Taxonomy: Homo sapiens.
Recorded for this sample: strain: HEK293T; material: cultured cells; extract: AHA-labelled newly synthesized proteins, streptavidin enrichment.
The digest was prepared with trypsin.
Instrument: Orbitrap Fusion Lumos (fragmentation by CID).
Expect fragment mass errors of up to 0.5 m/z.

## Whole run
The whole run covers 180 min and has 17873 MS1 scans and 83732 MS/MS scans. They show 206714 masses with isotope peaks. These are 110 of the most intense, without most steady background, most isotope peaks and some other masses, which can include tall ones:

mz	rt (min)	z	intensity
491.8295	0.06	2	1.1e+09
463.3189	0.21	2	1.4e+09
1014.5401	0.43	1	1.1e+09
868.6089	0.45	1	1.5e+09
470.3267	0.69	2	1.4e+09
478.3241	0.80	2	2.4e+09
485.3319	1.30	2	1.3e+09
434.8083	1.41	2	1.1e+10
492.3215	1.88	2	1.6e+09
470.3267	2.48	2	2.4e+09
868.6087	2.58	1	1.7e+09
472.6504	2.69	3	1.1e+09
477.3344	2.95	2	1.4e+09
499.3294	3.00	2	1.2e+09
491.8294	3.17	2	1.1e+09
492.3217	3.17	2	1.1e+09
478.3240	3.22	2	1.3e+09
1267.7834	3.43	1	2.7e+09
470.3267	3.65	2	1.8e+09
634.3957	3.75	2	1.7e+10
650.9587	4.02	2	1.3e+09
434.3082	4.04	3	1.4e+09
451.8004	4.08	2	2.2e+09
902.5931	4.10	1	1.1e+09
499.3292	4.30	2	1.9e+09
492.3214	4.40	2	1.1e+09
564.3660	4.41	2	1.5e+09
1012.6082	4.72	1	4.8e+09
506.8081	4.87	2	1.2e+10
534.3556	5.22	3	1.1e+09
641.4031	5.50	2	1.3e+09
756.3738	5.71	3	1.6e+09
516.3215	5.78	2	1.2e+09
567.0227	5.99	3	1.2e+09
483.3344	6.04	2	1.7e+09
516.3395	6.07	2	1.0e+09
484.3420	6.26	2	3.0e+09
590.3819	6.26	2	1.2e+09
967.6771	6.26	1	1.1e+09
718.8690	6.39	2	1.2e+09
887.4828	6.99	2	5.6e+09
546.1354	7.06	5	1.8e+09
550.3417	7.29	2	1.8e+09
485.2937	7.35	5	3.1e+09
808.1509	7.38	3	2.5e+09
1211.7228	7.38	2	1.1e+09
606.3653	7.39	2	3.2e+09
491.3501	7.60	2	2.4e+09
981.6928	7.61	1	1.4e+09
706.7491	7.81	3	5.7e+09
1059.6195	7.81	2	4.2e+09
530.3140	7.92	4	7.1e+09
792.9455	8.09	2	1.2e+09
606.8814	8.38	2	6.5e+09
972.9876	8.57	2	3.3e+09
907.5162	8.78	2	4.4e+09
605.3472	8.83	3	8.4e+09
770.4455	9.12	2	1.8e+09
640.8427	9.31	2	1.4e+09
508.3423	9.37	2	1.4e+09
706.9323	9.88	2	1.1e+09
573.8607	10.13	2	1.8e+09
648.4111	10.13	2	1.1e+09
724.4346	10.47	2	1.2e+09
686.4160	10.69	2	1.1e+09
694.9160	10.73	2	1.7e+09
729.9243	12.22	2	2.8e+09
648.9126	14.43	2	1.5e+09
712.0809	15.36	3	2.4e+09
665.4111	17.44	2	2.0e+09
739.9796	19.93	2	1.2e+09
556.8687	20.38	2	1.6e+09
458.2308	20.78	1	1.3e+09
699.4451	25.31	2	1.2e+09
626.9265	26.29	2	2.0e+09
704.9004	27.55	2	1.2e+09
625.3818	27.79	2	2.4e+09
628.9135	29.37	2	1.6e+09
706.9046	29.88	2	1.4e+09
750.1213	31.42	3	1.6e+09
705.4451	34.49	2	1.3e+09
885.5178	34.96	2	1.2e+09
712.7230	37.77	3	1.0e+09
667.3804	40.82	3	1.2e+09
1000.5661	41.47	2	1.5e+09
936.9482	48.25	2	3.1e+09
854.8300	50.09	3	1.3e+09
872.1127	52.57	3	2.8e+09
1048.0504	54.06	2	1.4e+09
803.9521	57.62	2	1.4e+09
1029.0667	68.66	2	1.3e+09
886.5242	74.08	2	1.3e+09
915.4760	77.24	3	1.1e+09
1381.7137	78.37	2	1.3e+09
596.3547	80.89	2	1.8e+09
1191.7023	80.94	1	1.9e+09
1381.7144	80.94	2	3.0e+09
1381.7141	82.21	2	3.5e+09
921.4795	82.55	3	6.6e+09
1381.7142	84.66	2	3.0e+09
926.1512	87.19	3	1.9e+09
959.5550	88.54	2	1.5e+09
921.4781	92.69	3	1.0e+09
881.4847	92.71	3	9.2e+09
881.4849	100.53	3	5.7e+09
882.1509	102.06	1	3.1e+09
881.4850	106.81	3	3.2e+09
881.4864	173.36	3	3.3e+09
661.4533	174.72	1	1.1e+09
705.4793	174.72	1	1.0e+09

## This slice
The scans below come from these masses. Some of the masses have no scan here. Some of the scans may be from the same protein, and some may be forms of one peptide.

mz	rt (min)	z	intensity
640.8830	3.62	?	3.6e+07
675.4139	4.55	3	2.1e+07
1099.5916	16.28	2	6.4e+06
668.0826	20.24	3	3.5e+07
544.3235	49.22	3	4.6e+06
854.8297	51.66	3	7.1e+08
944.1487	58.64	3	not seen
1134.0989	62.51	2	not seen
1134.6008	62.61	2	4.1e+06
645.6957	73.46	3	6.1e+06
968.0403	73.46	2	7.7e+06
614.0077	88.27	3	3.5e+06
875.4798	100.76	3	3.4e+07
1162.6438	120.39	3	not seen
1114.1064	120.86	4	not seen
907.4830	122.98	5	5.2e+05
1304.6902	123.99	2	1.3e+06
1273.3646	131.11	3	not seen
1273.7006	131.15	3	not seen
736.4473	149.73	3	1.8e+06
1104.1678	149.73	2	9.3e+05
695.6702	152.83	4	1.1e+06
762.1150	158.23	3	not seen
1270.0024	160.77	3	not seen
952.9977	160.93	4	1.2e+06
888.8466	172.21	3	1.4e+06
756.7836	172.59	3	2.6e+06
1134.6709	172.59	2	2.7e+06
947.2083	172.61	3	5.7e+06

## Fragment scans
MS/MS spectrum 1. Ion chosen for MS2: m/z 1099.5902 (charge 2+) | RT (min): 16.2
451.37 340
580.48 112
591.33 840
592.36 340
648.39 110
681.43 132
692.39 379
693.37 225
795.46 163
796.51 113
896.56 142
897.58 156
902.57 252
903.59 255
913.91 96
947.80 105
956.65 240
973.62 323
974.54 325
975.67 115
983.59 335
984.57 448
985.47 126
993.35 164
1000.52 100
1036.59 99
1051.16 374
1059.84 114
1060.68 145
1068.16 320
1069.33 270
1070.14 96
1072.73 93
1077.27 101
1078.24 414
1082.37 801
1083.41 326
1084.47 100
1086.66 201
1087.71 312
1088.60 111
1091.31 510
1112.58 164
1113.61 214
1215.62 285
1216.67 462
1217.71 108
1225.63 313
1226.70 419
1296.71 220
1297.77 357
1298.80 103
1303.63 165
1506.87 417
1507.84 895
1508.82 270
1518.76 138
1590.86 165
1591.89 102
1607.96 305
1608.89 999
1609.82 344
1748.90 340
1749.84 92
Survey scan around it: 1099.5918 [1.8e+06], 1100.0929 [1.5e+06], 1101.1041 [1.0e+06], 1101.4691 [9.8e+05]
What each peak is: 451.37 -> y1 +K[TMTpro] | 580.48 -> y2 +E | 681.43 -> y3 +T | 795.46 -> y4 +N | 896.56 -> y5 +T | 983.59 -> y6 +S | 1112.58 -> y7 +E | 1225.63 -> y8 +L | 1296.71 -> y9 +A | 1506.87 -> y11 +PL | 1607.96 -> y12 +T | 591.33 -> b3 +[TMTpro]-GND | 692.39 -> b4 +T | 902.57 -> b6 +PL | 973.62 -> b7 +A | 1086.66 -> b8 +L | 1215.62 -> b9 +E | 1590.86 -> y12-NH3 or a13 | 592.36 -> b3 isotope | 693.37 -> b4 isotope
Hits: {"[TMTpro]-GNDTPLALESTNTEK[TMTpro]": "99%"}

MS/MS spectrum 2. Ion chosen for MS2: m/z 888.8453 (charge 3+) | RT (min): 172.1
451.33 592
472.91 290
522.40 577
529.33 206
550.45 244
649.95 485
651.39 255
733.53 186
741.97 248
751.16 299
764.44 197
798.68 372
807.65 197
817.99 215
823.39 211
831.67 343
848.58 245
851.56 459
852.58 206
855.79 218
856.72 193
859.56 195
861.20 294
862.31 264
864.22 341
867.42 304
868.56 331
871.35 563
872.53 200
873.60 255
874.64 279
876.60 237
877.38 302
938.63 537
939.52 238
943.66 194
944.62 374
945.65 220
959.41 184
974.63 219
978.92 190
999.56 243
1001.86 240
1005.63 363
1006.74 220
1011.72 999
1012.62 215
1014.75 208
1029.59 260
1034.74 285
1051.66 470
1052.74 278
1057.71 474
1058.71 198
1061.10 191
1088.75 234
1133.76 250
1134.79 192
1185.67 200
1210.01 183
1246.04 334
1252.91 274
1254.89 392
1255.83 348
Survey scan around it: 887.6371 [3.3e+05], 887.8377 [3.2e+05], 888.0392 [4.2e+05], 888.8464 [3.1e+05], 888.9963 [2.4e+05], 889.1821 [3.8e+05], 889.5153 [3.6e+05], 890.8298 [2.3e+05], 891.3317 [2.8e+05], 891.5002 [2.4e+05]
What each peak is: 522.40 -> y4 | 651.39 -> y5 +E | 764.44 -> y6 +L | 851.56 -> y7 +S | 938.63 -> y8 +S | 1051.66 -> y9 +L | 861.20 -> y15 2+ | 831.67 -> b5 | 944.62 -> b6 +L | 1057.71 -> b7 +L | 751.16 -> b11 2+ | 807.65 -> b12 2+ +I | 864.22 -> b13 2+ +L | 1246.04 -> b20 2+ | 741.97 -> b11-H2O 2+ | 798.68 -> b12-H2O 2+ | 852.58 -> y7 isotope | 939.52 -> y8 isotope | 945.65 -> b6 isotope | 1052.74 -> y9 isotope | 1058.71 -> b7 isotope
Hits: {"[TMTpro]-VLQEGLLQLDSILSSLEPLHR": "99%"}

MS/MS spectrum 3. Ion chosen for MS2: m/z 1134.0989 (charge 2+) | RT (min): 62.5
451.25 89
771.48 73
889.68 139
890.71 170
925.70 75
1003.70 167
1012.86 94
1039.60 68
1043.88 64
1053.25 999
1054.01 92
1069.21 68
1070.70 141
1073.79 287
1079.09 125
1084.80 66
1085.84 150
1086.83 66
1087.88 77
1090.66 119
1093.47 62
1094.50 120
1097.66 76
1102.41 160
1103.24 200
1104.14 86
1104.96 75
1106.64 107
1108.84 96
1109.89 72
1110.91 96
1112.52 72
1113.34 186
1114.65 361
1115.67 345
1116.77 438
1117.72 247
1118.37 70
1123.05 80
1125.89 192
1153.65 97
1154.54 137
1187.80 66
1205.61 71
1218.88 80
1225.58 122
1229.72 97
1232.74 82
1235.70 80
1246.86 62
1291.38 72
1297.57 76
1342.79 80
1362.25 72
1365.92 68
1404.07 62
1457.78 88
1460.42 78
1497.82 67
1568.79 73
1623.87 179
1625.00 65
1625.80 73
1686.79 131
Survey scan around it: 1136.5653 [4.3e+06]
What each peak is: 771.48 -> y7 | 451.25 -> y8 2+ +E | 1114.65 -> y10 +TL | 1229.72 -> y11 +D | 1342.79 -> y12 +I | 1153.65 -> b7 | 1097.66 -> y10-NH3
Hits: {"[TMTpro]-NYTQNIDTLEQVAGIQR": "90%"}

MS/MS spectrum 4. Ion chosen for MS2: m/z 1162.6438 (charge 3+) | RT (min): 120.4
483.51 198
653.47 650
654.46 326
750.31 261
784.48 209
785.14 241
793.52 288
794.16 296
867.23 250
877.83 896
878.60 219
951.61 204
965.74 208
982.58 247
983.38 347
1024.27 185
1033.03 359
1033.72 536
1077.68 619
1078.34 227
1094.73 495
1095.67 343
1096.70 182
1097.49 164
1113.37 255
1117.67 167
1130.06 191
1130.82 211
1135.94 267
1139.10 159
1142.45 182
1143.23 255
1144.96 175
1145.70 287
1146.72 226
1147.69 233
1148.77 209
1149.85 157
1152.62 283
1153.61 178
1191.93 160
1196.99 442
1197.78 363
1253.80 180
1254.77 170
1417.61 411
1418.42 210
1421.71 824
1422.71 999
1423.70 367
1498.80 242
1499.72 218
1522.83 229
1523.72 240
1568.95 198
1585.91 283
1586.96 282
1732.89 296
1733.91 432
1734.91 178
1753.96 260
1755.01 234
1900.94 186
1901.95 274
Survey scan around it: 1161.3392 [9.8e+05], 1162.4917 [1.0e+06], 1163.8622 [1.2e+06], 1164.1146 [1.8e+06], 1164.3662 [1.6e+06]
What each peak is: 653.47 -> y5 | 1152.62 -> y10 | 1421.71 -> y13 +PAT | 1522.83 -> y14 +T | 1732.89 -> y16 +PL | 867.23 -> y16 2+ | 1900.94 -> y18 +PA | 1196.99 -> y23 2+ | 965.74 -> b3 +[TMTpro]-IK[TMTpro]D | 483.51 -> b3 2+ | 1094.73 -> b4 +E | 1498.80 -> b8 | 1585.91 -> b9 +S | 793.52 -> b9 2+ | 1753.96 -> b11 +PA | 877.83 -> b11 2+ | 982.58 -> b13 2+ +PL | 1033.03 -> b14 2+ +T | 1417.61 -> b22 2+ | 1139.10 -> y22-H2O 2+ | 1077.68 -> b4-NH3 | 1568.95 -> b9-NH3 | 1024.27 -> b14-H2O 2+ | 750.31 -> y6-H2O or b8 2+ | 654.46 -> y5 isotope | 1095.67 -> b4 isotope | 1153.61 -> y10 isotope | 1499.72 -> b8 isotope | 1523.72 -> y14 isotope | 1586.96 -> b9 isotope | 1755.01 -> b11 isotope
Hits: {"[TMTpro]-IK[TMTpro]DEPPPLSPAPLTPATPSSLDPFFSR": "90%"}

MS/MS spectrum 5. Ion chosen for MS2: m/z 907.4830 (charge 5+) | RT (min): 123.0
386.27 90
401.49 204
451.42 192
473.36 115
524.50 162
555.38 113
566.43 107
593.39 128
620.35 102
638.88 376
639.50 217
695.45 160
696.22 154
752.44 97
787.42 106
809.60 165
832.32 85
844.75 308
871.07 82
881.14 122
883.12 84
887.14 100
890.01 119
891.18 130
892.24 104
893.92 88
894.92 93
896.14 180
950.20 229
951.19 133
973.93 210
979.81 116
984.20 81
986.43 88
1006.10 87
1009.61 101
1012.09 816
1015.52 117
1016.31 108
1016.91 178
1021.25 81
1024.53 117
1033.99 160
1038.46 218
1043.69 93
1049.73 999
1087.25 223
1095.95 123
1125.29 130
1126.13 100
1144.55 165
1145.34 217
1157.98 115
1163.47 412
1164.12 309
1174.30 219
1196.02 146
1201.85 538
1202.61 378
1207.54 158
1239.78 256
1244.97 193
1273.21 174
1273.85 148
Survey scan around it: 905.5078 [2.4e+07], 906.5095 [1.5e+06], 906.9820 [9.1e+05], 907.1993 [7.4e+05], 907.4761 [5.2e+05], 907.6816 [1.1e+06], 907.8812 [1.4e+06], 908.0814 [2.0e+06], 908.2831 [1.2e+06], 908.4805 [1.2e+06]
What each peak is: nothing assigned
Hits: no reliable match

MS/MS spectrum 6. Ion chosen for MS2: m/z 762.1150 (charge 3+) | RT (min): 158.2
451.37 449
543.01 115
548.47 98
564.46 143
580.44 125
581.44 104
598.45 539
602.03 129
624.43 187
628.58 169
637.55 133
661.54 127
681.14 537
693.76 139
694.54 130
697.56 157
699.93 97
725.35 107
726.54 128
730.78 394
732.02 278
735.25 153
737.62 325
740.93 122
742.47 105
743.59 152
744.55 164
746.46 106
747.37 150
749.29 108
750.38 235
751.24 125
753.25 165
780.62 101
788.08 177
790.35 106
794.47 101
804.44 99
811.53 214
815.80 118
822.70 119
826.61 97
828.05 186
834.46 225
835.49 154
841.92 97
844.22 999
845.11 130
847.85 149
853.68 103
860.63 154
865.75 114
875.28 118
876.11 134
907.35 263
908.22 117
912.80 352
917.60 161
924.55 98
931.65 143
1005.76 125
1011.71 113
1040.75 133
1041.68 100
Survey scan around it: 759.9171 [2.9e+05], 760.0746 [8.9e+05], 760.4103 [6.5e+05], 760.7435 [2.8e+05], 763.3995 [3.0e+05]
What each peak is: 451.37 -> y1 +K[TMTpro] | 598.45 -> y2 +M[Oxidation] | 811.53 -> y4 +NV | 924.55 -> y5 +L | 780.62 -> y10 2+ | 628.58 -> b3 +[TMTpro]-IPI | 543.01 -> b7 2+ | 624.43 -> b8 2+ +Y | 681.14 -> b9 2+ +I | 737.62 -> b10 2+ +L | 844.22 -> b12 2+ +NV | 917.60 -> b13 2+ +M[Oxidation] | 580.44 -> y2-H2O | 697.56 -> y3 or a4
Hits: {"[TMTpro]-IPIPLMDYILNVM[Oxidation]K[TMTpro]": "99%"}

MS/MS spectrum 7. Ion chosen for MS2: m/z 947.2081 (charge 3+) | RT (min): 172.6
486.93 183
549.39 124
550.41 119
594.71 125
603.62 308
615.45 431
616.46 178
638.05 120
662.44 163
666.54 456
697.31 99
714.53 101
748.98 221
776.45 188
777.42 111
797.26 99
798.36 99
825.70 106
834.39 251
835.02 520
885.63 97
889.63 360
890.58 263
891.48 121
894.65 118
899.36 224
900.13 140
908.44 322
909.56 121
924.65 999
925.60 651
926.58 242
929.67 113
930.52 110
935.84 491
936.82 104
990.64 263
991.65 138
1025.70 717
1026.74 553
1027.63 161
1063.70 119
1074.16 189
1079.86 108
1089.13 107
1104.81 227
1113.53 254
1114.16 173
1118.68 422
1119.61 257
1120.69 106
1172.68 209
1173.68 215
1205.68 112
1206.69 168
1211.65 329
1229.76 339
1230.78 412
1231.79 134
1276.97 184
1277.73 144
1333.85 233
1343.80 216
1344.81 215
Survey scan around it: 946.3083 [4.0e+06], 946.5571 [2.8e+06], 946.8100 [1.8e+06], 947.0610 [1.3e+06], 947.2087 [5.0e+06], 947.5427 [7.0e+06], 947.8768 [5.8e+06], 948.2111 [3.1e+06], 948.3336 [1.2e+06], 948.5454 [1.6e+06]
What each peak is: 615.45 -> y5 | 714.53 -> y6 +V | 924.65 -> y8 +PL | 1025.70 -> y9 +T | 1172.68 -> y10 +F | 1229.76 -> y11 +G | 1343.80 -> y12 +N | 549.39 -> b2 +[TMTpro]-MI | 662.44 -> b3 +L | 776.45 -> b4 +N | 889.63 -> b5 +L | 990.64 -> b6 +T | 1118.68 -> b7 +Q | 1205.68 -> b8 +S | 748.98 -> b11 2+ +SGF | 834.39 -> b13 2+ +NG | 908.44 -> b14 2+ +F | 1063.70 -> b17 2+ +TPL | 1276.97 -> b21 2+ | 616.46 -> y5 isotope | 777.42 -> b4 isotope | 890.58 -> b5 isotope | 991.65 -> b6 isotope | 1026.74 -> y9 isotope | 1119.61 -> b7 isotope | 1344.81 -> y12 isotope
Hits: {"[TMTpro]-MILNLTQSSGFNGFTPLVTLLLR": "99%"}

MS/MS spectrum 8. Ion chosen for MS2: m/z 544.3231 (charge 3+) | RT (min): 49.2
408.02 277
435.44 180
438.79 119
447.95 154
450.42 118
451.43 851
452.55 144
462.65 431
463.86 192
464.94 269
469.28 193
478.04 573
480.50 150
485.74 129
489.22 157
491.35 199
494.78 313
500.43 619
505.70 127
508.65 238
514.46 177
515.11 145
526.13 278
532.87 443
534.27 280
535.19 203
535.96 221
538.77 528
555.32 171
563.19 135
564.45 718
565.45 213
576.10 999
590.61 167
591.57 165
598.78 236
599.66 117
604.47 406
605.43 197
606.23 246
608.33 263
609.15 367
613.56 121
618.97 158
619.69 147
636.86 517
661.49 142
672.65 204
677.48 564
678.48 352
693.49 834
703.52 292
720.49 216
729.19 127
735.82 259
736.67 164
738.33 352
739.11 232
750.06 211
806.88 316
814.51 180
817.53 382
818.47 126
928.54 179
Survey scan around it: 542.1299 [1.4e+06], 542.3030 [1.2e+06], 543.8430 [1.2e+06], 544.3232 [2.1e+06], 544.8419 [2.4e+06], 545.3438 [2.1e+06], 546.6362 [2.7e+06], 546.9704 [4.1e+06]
What each peak is: 435.44 -> y3 +FLR | 564.45 -> y4 +E | 677.48 -> y5 +L | 814.51 -> y6 +H | 408.02 -> y6 2+ | 928.54 -> y7 +N | 464.94 -> y7 2+ | 514.46 -> y8 2+ +V | 491.35 -> b2 +[TMTpro]-VS | 604.47 -> b3 +I | 703.52 -> b4 +V | 817.53 -> b5 +N | 478.04 -> b6 2+ +H | 672.65 -> b9 2+ +LEF | 729.19 -> b10 2+ +L | 538.77 -> prec-H2O 3+ | 565.45 -> y4 isotope | 605.43 -> b3 isotope | 818.47 -> b5 isotope
Hits: {"[TMTpro]-VSIVNHLEFLR": "99%"}

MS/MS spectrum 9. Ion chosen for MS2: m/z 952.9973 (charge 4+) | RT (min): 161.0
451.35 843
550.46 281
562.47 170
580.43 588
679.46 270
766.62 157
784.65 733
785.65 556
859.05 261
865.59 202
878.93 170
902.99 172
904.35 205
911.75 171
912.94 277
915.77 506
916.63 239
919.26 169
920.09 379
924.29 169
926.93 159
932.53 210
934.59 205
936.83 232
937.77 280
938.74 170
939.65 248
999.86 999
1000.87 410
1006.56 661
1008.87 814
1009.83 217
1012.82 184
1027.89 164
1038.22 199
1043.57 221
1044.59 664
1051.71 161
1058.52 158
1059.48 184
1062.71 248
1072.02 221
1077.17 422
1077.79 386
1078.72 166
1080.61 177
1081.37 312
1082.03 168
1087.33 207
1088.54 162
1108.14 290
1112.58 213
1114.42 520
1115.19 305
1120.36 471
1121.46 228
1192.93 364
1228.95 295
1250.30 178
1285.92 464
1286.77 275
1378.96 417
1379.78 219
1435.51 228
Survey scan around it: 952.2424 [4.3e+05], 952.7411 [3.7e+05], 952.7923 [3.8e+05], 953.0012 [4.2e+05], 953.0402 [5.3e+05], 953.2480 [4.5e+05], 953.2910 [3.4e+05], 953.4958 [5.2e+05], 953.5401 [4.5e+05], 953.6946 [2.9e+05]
What each peak is: 451.35 -> y1 +K[TMTpro] | 580.43 -> y2 +E | 679.46 -> y3 +V | 939.65 -> y5 +M[Oxidation]L | 784.65 -> b12 2+ | 919.26 -> b15 2+ +PDG | 1062.71 -> b18 2+ +TGE | 1192.93 -> b20 2+ +FL | 1250.30 -> b21 2+ +D | 1285.92 -> b22 2+ +A | 1378.96 -> b23 2+ +W | 1435.51 -> b24 2+ +L | 562.47 -> y2-H2O
Hits: {"[TMTpro]-VPVSEGLEHSDLPDGTGEFLDAWLM[Oxidation]LVEK[TMTpro] with an M+1 precursor": "90%"}

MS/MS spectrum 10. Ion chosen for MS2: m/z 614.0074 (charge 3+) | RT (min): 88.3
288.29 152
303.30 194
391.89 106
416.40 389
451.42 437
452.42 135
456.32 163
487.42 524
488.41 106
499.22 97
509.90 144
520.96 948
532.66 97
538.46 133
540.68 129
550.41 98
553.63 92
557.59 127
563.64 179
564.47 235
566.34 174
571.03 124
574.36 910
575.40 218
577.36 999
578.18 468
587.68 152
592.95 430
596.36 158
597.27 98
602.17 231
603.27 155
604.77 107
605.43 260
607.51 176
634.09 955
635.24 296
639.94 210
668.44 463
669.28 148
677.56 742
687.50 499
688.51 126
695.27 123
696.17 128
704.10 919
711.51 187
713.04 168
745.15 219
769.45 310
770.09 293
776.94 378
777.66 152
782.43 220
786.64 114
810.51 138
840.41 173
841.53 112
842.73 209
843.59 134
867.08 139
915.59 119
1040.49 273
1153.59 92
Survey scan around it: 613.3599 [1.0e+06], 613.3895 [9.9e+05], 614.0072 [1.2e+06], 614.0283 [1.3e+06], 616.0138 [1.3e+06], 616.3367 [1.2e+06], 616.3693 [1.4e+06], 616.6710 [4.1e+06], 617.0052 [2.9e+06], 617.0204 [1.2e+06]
What each peak is: 303.30 -> y2 +QR | 416.40 -> y3 +L | 487.42 -> y4 +A | 574.36 -> y5 +S | 687.50 -> y6 +I | 782.43 -> b5 | 1040.49 -> b7 +EE | 520.96 -> b7 2+ | 1153.59 -> b8 +L | 577.36 -> b8 2+ | 634.09 -> b9 2+ +I | 677.56 -> b10 2+ +S | 713.04 -> b11 2+ +A | 769.45 -> b12 2+ +L | 668.44 -> b10-H2O 2+ | 704.10 -> b11-H2O 2+ | 488.41 -> y4 isotope | 575.40 -> y5 isotope | 688.51 -> y6 isotope
Hits: {"[TMTpro]-TGYGVEELISALQR": "99%"}

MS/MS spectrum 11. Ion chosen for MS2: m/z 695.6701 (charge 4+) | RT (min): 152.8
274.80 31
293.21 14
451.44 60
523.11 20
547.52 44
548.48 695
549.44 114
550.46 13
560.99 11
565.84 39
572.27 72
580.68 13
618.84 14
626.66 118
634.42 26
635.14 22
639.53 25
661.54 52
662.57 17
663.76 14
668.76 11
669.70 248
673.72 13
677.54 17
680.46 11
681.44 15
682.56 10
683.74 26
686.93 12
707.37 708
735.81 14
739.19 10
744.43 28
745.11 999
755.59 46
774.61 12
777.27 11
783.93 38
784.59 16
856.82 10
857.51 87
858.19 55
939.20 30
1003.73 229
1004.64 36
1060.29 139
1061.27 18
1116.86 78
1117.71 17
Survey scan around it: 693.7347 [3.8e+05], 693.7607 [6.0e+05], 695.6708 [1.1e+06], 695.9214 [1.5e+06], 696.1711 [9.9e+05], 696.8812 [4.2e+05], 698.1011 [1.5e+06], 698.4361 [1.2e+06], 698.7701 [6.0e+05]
What each peak is: 451.44 -> y1 +K[TMTpro] | 548.48 -> y2 +P | 274.80 -> y2 2+ | 661.54 -> y3 +I | 634.42 -> b6 2+ | 755.59 -> b8 2+ +LE | 783.93 -> b9 2+ +G | 939.20 -> b11 2+ +FY | 1003.73 -> b12 2+ +E | 1060.29 -> b13 2+ +I | 1116.86 -> b14 2+ +I | 857.51 -> b10 2+ or y12-NH3 2+ | 549.44 -> y2 isotope | 662.57 -> y3 isotope
Hits: {"[TMTpro]-K[TMTpro]QLAAFLEGFYEIIPK[TMTpro]": "99%"}

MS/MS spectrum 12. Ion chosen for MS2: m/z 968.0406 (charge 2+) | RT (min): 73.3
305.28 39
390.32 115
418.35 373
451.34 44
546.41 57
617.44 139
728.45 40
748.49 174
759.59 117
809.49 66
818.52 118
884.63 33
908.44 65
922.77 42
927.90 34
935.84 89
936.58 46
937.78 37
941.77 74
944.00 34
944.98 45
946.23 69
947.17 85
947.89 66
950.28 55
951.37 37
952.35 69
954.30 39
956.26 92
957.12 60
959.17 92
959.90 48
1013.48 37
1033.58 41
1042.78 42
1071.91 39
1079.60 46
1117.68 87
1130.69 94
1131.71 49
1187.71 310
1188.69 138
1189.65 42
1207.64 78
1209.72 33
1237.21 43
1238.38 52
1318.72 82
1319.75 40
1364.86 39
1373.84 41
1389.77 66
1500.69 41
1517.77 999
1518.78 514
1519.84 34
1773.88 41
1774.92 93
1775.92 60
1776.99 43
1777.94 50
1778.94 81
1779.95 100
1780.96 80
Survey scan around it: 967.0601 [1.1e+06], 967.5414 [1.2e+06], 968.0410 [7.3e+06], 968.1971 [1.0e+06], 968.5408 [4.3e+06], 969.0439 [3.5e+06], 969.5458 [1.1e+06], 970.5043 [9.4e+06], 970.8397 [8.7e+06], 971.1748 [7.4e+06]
What each peak is: 818.52 -> y7 | 1079.60 -> y9 +NF | 1207.64 -> y10 +Q | 1517.77 -> y14 | 759.59 -> y14 2+ | 418.35 -> b1 +[TMTpro]-L | 728.45 -> b5 | 1117.68 -> b8 +QNF | 390.32 -> a1 | 959.17 -> prec-H2O 2+ | 1518.78 -> y14 isotope
Hits: {"[TMTpro]-LPGGVQNFPQFSALR": "90%"}

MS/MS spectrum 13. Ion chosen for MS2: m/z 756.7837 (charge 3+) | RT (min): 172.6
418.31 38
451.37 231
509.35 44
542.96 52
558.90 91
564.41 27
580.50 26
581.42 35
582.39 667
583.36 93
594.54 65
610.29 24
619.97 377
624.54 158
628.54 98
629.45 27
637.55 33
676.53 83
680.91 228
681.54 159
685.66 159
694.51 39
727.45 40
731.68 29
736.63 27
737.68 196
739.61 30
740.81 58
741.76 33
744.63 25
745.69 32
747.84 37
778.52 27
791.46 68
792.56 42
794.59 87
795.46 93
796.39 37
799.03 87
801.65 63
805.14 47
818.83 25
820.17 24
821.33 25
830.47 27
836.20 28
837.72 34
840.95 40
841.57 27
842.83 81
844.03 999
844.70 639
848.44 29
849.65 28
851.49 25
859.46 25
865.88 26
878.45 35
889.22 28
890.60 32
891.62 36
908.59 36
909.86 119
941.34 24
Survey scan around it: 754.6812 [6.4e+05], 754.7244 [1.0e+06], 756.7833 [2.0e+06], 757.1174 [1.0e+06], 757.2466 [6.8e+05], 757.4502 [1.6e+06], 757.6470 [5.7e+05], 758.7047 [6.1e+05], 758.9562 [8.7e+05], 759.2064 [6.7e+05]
Compared with scan 6, this peptide measures about 15.99 Da lighter. Recurring here: that scan's b3, b8 2+, b9 2+, b10 2+, b12 2+ and y1. Moved by the same mass, divided by the ion's charge: scan 6's b13 2+ to 909.86, y2 to 582.39, y4 to 795.46, y5 to 908.59.
What each peak is: 451.37 -> y1 +K[TMTpro] | 582.39 -> y2 +M | 681.54 -> y3 +V | 795.46 -> y4 +N | 908.59 -> y5 +L | 418.31 -> b1 +[TMTpro]-I | 628.54 -> b3 +PI | 624.54 -> b8 2+ | 680.91 -> b9 2+ +I | 737.68 -> b10 2+ +L | 794.59 -> b11 2+ +N | 844.03 -> b12 2+ +V | 909.86 -> b13 2+ +M | 564.41 -> y2-H2O | 778.52 -> y4-NH3 | 890.60 -> y5-H2O | 583.36 -> y2 isotope | 629.45 -> b3 isotope | 796.39 -> y4 isotope
Hits: {"[TMTpro]-IPIPLMDYILNVMK[TMTpro]": "99%"}

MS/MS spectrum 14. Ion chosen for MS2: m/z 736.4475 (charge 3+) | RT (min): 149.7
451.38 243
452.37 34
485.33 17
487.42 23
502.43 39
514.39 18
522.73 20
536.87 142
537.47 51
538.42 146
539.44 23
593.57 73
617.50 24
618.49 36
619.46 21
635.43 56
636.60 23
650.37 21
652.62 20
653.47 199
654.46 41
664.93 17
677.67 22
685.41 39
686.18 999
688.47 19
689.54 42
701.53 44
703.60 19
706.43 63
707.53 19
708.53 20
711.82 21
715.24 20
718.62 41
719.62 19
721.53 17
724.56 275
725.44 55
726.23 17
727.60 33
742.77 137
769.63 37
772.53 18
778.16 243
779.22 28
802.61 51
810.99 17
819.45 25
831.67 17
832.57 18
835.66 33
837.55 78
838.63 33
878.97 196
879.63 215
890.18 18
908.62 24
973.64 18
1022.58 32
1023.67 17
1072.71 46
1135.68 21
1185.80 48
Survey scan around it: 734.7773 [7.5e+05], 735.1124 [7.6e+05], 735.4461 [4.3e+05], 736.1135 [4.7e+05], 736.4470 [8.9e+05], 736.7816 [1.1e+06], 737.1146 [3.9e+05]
What each peak is: 451.38 -> y1 +K[TMTpro] | 538.42 -> y2 +S | 653.47 -> y3 +D | 724.56 -> y4 +A | 837.55 -> y5 +L | 1022.58 -> y7 +NA | 1135.68 -> y8 +I | 618.49 -> b3 +[TMTpro]-SLL | 689.54 -> b4 +A | 802.61 -> b5 +L | 1072.71 -> b8 +GNV | 536.87 -> b8 2+ | 1185.80 -> b9 +I | 593.57 -> b9 2+ | 686.18 -> b11 2+ +NA | 742.77 -> b12 2+ +L | 778.16 -> b13 2+ +A | 835.66 -> b14 2+ +D | 878.97 -> b15 2+ +S | 635.43 -> y3-H2O | 706.43 -> y4-H2O | 452.37 -> y1 isotope | 539.44 -> y2 isotope | 636.60 -> y3-H2O isotope | 654.46 -> y3 isotope | 707.53 -> y4-H2O isotope | 725.44 -> y4 isotope | 838.63 -> y5 isotope | 1023.67 -> y7 isotope
Hits: {"[TMTpro]-SLLALGNVINALADSK[TMTpro]": "99%"}

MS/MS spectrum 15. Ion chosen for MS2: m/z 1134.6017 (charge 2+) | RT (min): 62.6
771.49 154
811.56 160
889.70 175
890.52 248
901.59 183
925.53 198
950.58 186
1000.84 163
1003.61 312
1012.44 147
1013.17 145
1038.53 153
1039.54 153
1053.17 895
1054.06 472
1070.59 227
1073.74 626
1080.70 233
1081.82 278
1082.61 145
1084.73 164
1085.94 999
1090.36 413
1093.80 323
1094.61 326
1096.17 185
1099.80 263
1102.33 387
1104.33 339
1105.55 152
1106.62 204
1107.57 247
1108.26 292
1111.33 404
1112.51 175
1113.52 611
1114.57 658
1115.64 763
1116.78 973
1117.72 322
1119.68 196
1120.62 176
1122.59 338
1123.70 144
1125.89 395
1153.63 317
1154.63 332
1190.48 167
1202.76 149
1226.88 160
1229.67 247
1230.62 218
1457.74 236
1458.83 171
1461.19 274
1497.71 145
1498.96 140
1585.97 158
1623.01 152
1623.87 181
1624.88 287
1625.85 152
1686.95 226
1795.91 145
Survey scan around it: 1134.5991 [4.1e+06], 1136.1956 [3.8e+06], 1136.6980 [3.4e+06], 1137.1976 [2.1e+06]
What each peak is: 771.49 -> y7 | 1114.57 -> y10 +TLE | 1229.67 -> y11 +D | 1457.74 -> y13 +N[Deamidated]I | 1585.97 -> y14 +Q | 1686.95 -> y15 +T | 925.53 -> y16 2+ +Y | 811.56 -> b4 | 1154.63 -> b7 +N[Deamidated]ID | 1497.71 -> b10 +TLE | 1795.91 -> b13 +QVA | 1125.89 -> prec-H2O 2+ | 1230.62 -> y11 isotope | 1458.83 -> y13 isotope
Hits: {"[TMTpro]-NYTQN[Deamidated]IDTLEQVAGIQR": "40%", "[TMTpro]-NYTQNIDTLEQ[Deamidated]VAGIQR": "20%", "[TMTpro]-NYTQNIDTLEQVAGIQR with an M+1 precursor": "15%"}

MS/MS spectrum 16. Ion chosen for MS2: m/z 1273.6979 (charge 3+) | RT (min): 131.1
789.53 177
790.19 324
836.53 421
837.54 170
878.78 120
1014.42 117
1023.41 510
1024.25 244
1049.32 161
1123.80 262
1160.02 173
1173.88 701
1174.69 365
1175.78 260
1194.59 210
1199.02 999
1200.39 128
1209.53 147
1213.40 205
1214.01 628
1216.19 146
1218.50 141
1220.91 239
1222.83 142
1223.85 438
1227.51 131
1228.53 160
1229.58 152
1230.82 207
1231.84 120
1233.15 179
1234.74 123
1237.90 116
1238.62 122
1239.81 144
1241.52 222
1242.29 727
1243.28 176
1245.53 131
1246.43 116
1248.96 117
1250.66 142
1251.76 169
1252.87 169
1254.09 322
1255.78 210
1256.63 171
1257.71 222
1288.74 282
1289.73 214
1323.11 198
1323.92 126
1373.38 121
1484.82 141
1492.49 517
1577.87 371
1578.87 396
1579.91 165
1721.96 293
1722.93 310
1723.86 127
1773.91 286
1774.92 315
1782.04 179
What each peak is: nothing assigned
Hits: not identified

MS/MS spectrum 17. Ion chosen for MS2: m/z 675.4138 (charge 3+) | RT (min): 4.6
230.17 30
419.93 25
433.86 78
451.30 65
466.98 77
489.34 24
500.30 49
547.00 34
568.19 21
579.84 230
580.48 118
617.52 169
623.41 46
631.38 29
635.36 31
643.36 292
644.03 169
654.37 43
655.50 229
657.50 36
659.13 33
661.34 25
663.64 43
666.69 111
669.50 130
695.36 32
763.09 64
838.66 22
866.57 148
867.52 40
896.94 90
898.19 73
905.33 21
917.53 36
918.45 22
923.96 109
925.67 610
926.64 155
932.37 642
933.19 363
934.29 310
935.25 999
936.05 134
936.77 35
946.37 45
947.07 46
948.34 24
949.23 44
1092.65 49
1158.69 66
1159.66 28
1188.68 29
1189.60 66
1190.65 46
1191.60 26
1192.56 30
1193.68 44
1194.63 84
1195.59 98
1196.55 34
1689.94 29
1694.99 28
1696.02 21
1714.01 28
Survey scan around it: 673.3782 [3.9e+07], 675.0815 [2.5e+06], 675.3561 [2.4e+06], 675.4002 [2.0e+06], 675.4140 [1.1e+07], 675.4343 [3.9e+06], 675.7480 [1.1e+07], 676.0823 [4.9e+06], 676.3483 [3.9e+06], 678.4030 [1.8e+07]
What each peak is: 500.30 -> y4 | 932.37 -> y5 +K[TMTpro] | 466.98 -> y5 2+ | 1158.69 -> y7 +PE | 579.84 -> y7 2+ | 644.03 -> y8 2+ +E | 866.57 -> b2 +[TMTpro]-K[TMTpro]E | 433.86 -> b2 2+ | 1092.65 -> b4 +PE | 547.00 -> b4 2+ | 763.09 -> b5 2+ +K[TMTpro] | 925.67 -> b8 2+ +PID | 617.52 -> b8 3+ | 635.36 -> y8-H2O 2+ | 838.66 -> a2 | 669.50 -> prec-H2O 3+ | 867.52 -> b2 isotope | 933.19 -> y5 isotope | 1159.66 -> y7 isotope
Hits: {"[TMTpro]-K[TMTpro]EPEK[TMTpro]PIDR": "98%"}

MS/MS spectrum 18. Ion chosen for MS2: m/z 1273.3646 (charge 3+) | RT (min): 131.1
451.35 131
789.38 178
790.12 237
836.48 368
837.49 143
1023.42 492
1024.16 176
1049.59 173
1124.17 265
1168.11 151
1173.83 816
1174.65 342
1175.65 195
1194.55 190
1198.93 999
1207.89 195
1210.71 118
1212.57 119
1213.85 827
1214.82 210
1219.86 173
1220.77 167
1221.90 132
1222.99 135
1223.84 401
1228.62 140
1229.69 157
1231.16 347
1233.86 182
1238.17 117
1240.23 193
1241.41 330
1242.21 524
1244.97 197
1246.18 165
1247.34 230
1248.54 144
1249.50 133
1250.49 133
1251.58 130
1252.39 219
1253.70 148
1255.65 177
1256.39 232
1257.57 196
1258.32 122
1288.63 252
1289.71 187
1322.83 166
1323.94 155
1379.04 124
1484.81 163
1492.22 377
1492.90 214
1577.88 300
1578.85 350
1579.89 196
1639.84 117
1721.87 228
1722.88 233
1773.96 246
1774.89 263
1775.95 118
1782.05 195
What each peak is: 451.35 -> y1 +K[TMTpro] | 1577.88 -> y12 | 1721.87 -> y14 +GS | 1023.42 -> y17 2+ +PLI | 1173.83 -> y20 2+ +TSL | 1322.83 -> y23 2+ +NPS | 1492.22 -> y26 2+ +PQI | 836.48 -> b5 | 1288.63 -> b9 | 1773.96 -> b14 | 837.49 -> b5 isotope | 1289.71 -> b9 isotope | 1578.85 -> y12 isotope | 1722.88 -> y14 isotope | 1774.89 -> b14 isotope
Hits: {"[TMTpro]-TSEDVPQINPSTSLPLIGSPPVTSSQVMLSK[TMTpro]": "90%"}

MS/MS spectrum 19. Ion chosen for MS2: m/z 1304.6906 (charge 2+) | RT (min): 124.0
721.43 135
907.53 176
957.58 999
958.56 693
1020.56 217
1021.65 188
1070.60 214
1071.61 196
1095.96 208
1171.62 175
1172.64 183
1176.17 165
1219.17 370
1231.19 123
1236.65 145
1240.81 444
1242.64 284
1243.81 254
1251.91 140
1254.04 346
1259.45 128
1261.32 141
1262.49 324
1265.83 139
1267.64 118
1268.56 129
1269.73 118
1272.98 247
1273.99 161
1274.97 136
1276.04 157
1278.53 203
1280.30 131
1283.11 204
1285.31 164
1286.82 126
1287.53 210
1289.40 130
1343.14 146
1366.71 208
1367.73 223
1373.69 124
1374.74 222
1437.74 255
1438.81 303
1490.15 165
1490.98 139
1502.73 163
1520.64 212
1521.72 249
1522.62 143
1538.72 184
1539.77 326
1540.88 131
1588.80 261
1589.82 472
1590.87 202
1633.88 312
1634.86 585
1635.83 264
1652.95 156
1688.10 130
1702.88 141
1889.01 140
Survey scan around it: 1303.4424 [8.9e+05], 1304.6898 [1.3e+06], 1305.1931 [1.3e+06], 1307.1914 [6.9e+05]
What each peak is: 957.58 -> y9 | 1070.60 -> y10 +L | 1171.62 -> y11 +T | 1242.64 -> y12 +A | 1373.69 -> y13 +M | 1588.80 -> y15 +SQ | 721.43 -> b4 | 907.53 -> b5 +W | 1020.56 -> b6 +I | 1366.71 -> b9 +SQM | 1437.74 -> b10 +A | 1538.72 -> b11 +T | 1521.72 -> b11-NH3 | 1633.88 -> b12-H2O | 1634.86 -> b12-NH3 | 958.56 -> y9 isotope | 1243.81 -> y12 isotope | 1367.73 -> b9 isotope | 1522.62 -> b11-NH3 isotope | 1635.83 -> b12-NH3 isotope
Hits: {"[TMTpro]-TVSEWISQMATLPQASNLATR": "90%"}

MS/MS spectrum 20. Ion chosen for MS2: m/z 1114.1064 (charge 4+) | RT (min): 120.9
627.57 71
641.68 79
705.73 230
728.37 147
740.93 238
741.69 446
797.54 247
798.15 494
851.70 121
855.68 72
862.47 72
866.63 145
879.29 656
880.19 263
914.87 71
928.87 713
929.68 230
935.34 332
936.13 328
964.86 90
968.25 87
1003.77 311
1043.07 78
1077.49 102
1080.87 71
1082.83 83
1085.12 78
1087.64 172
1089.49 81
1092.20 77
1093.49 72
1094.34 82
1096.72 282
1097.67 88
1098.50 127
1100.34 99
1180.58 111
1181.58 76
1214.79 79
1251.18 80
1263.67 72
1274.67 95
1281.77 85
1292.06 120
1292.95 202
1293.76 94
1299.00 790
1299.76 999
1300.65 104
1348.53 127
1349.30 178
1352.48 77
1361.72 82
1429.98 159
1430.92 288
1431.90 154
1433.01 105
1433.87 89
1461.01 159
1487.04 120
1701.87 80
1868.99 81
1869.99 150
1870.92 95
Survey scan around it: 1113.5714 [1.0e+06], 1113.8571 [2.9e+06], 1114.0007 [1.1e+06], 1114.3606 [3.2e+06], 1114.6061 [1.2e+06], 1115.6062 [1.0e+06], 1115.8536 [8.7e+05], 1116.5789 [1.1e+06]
What each peak is: nothing assigned
Hits: no confident match

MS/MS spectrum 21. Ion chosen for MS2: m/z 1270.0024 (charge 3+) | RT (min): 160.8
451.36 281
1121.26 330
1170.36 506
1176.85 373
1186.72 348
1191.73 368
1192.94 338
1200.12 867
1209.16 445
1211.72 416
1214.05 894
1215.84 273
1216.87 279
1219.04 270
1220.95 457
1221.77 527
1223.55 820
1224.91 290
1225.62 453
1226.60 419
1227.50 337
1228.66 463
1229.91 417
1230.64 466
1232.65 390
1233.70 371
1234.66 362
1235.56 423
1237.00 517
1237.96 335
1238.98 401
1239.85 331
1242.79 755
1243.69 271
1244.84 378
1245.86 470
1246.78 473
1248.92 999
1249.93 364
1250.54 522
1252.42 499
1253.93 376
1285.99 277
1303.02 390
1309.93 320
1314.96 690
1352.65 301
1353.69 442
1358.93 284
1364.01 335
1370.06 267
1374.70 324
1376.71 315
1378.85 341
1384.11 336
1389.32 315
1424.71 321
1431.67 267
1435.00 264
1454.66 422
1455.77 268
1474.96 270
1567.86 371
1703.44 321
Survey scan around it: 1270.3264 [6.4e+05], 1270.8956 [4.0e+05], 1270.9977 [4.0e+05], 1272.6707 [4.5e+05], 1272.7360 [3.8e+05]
What each peak is: 451.36 -> y1 +K[TMTpro] | 1309.93 -> y8 | 1424.71 -> y9 +D | 1121.26 -> y17 2+ | 1235.56 -> y19 2+ +DL | 1454.66 -> b11 | 1567.86 -> b12 +L | 1250.54 -> b21 2+ | 1285.99 -> b22 2+ +A | 1378.85 -> b23 2+ +W | 1435.00 -> b24 2+ +L | 1370.06 -> b23-H2O 2+ or b23-NH3 2+ | 1455.77 -> b11 isotope
Hits: {"[TMTpro]-VPVSEGLEHSDLPDGTGEFLDAWLM[Oxidation]LVEK[TMTpro]": "90%"}

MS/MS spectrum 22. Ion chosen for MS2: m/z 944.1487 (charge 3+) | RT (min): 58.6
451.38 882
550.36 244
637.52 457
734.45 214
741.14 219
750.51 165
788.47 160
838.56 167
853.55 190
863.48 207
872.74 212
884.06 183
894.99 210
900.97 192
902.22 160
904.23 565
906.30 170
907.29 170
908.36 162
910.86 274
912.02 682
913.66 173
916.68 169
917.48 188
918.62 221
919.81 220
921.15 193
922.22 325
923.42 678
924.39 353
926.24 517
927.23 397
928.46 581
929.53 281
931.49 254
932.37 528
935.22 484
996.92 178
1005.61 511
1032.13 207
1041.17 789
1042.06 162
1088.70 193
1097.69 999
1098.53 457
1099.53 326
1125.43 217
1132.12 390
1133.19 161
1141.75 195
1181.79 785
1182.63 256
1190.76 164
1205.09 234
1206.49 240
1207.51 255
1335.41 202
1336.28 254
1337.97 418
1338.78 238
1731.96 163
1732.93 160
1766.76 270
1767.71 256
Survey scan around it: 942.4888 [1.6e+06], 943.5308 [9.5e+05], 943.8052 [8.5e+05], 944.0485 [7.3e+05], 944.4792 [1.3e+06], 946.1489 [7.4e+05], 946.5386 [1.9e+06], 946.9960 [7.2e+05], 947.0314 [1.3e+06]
What each peak is: 451.38 -> y1 +K[TMTpro] | 550.36 -> y2 +V | 637.52 -> y3 +S | 750.51 -> y4 +I | 923.42 -> b8 | 1766.76 -> b16 | 884.06 -> b16 2+ | 1041.17 -> b19 2+ +NEA | 1097.69 -> b20 2+ +I | 1032.13 -> b19-H2O 2+ | 1088.70 -> b20-H2O 2+ | 1132.12 -> b21-H2O 2+ | 1181.79 -> b22-H2O 2+ | 1190.76 -> b22 2+ or y21-H2O 2+ | 924.39 -> b8 isotope | 1767.71 -> b16 isotope
Hits: {"[TMTpro]-AGGAGFGTDGDDQEAINEAISVK[TMTpro]": "90%"}

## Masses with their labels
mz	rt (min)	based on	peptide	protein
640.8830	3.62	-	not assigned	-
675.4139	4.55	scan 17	[TMTpro]-K[TMTpro]EPEK[TMTpro]PIDR	SAP18
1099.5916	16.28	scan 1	[TMTpro]-GNDTPLALESTNTEK[TMTpro]	HUWE1
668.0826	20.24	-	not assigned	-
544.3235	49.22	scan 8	[TMTpro]-VSIVNHLEFLR	HUWE1
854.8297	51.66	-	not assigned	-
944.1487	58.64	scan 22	[TMTpro]-AGGAGFGTDGDDQEAINEAISVK[TMTpro]	SIRT1
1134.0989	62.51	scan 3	[TMTpro]-NYTQNIDTLEQVAGIQR	SIRT1
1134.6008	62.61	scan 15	[TMTpro]-NYTQN[Deamidated]IDTLEQVAGIQR (only a guess)	SIRT1, if the peptide is right
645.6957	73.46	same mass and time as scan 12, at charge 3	[TMTpro]-LPGGVQNFPQFSALR	HUWE1
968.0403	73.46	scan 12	[TMTpro]-LPGGVQNFPQFSALR	HUWE1
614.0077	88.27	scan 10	[TMTpro]-TGYGVEELISALQR	NOA1
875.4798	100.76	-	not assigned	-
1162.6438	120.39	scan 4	[TMTpro]-IK[TMTpro]DEPPPLSPAPLTPATPSSLDPFFSR	HUWE1
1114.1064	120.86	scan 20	not assigned	-
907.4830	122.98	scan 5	not assigned	-
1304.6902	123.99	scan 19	[TMTpro]-TVSEWISQMATLPQASNLATR	HUWE1
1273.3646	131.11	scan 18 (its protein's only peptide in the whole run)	[TMTpro]-TSEDVPQINPSTSLPLIGSPPVTSSQVMLSK[TMTpro]	ZNF280C (rests on one peptide)
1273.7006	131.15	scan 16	not assigned	-
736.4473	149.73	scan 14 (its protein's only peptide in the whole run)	[TMTpro]-SLLALGNVINALADSK[TMTpro]	KIF18A (rests on one peptide)
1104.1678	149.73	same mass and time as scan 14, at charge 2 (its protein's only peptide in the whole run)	[TMTpro]-SLLALGNVINALADSK[TMTpro]	KIF18A (rests on one peptide)
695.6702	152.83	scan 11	[TMTpro]-K[TMTpro]QLAAFLEGFYEIIPK[TMTpro]	HUWE1
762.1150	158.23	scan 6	[TMTpro]-IPIPLMDYILNVM[Oxidation]K[TMTpro]	HUWE1
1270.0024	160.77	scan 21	[TMTpro]-VPVSEGLEHSDLPDGTGEFLDAWLM[Oxidation]LVEK[TMTpro]	HUWE1
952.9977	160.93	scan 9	[TMTpro]-VPVSEGLEHSDLPDGTGEFLDAWLM[Oxidation]LVEK[TMTpro] with an M+1 precursor	HUWE1
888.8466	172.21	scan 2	[TMTpro]-VLQEGLLQLDSILSSLEPLHR	HUWE1
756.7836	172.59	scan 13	[TMTpro]-IPIPLMDYILNVMK[TMTpro]	HUWE1
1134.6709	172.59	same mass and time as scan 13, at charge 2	[TMTpro]-IPIPLMDYILNVMK[TMTpro]	HUWE1
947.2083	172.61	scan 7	[TMTpro]-MILNLTQSSGFNGFTPLVTLLLR	HUWE1

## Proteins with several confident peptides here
- Scans 1, 2, 4, 6, 7, 8, 9, 11, 12, 13, 19 and 21: 10 peptides of E3 ubiquitin-protein ligase HUWE1 (HUWE1, Q7Z6Z7). These scans cover residues 762-775, 840-860, 1180-1208, 1226-1240, 1509-1529, 1719-1733, 1803-1825, 2672-2682, 3911-3937 and 4221-4236 of its 4374 residues.
- Scans 3 and 22: 2 peptides of NAD-dependent protein deacetylase sirtuin-1 (SIRT1, Q96EB6). These scans cover residues 342-358 and 712-734 of its 747 residues. Scan 15 may belong here too.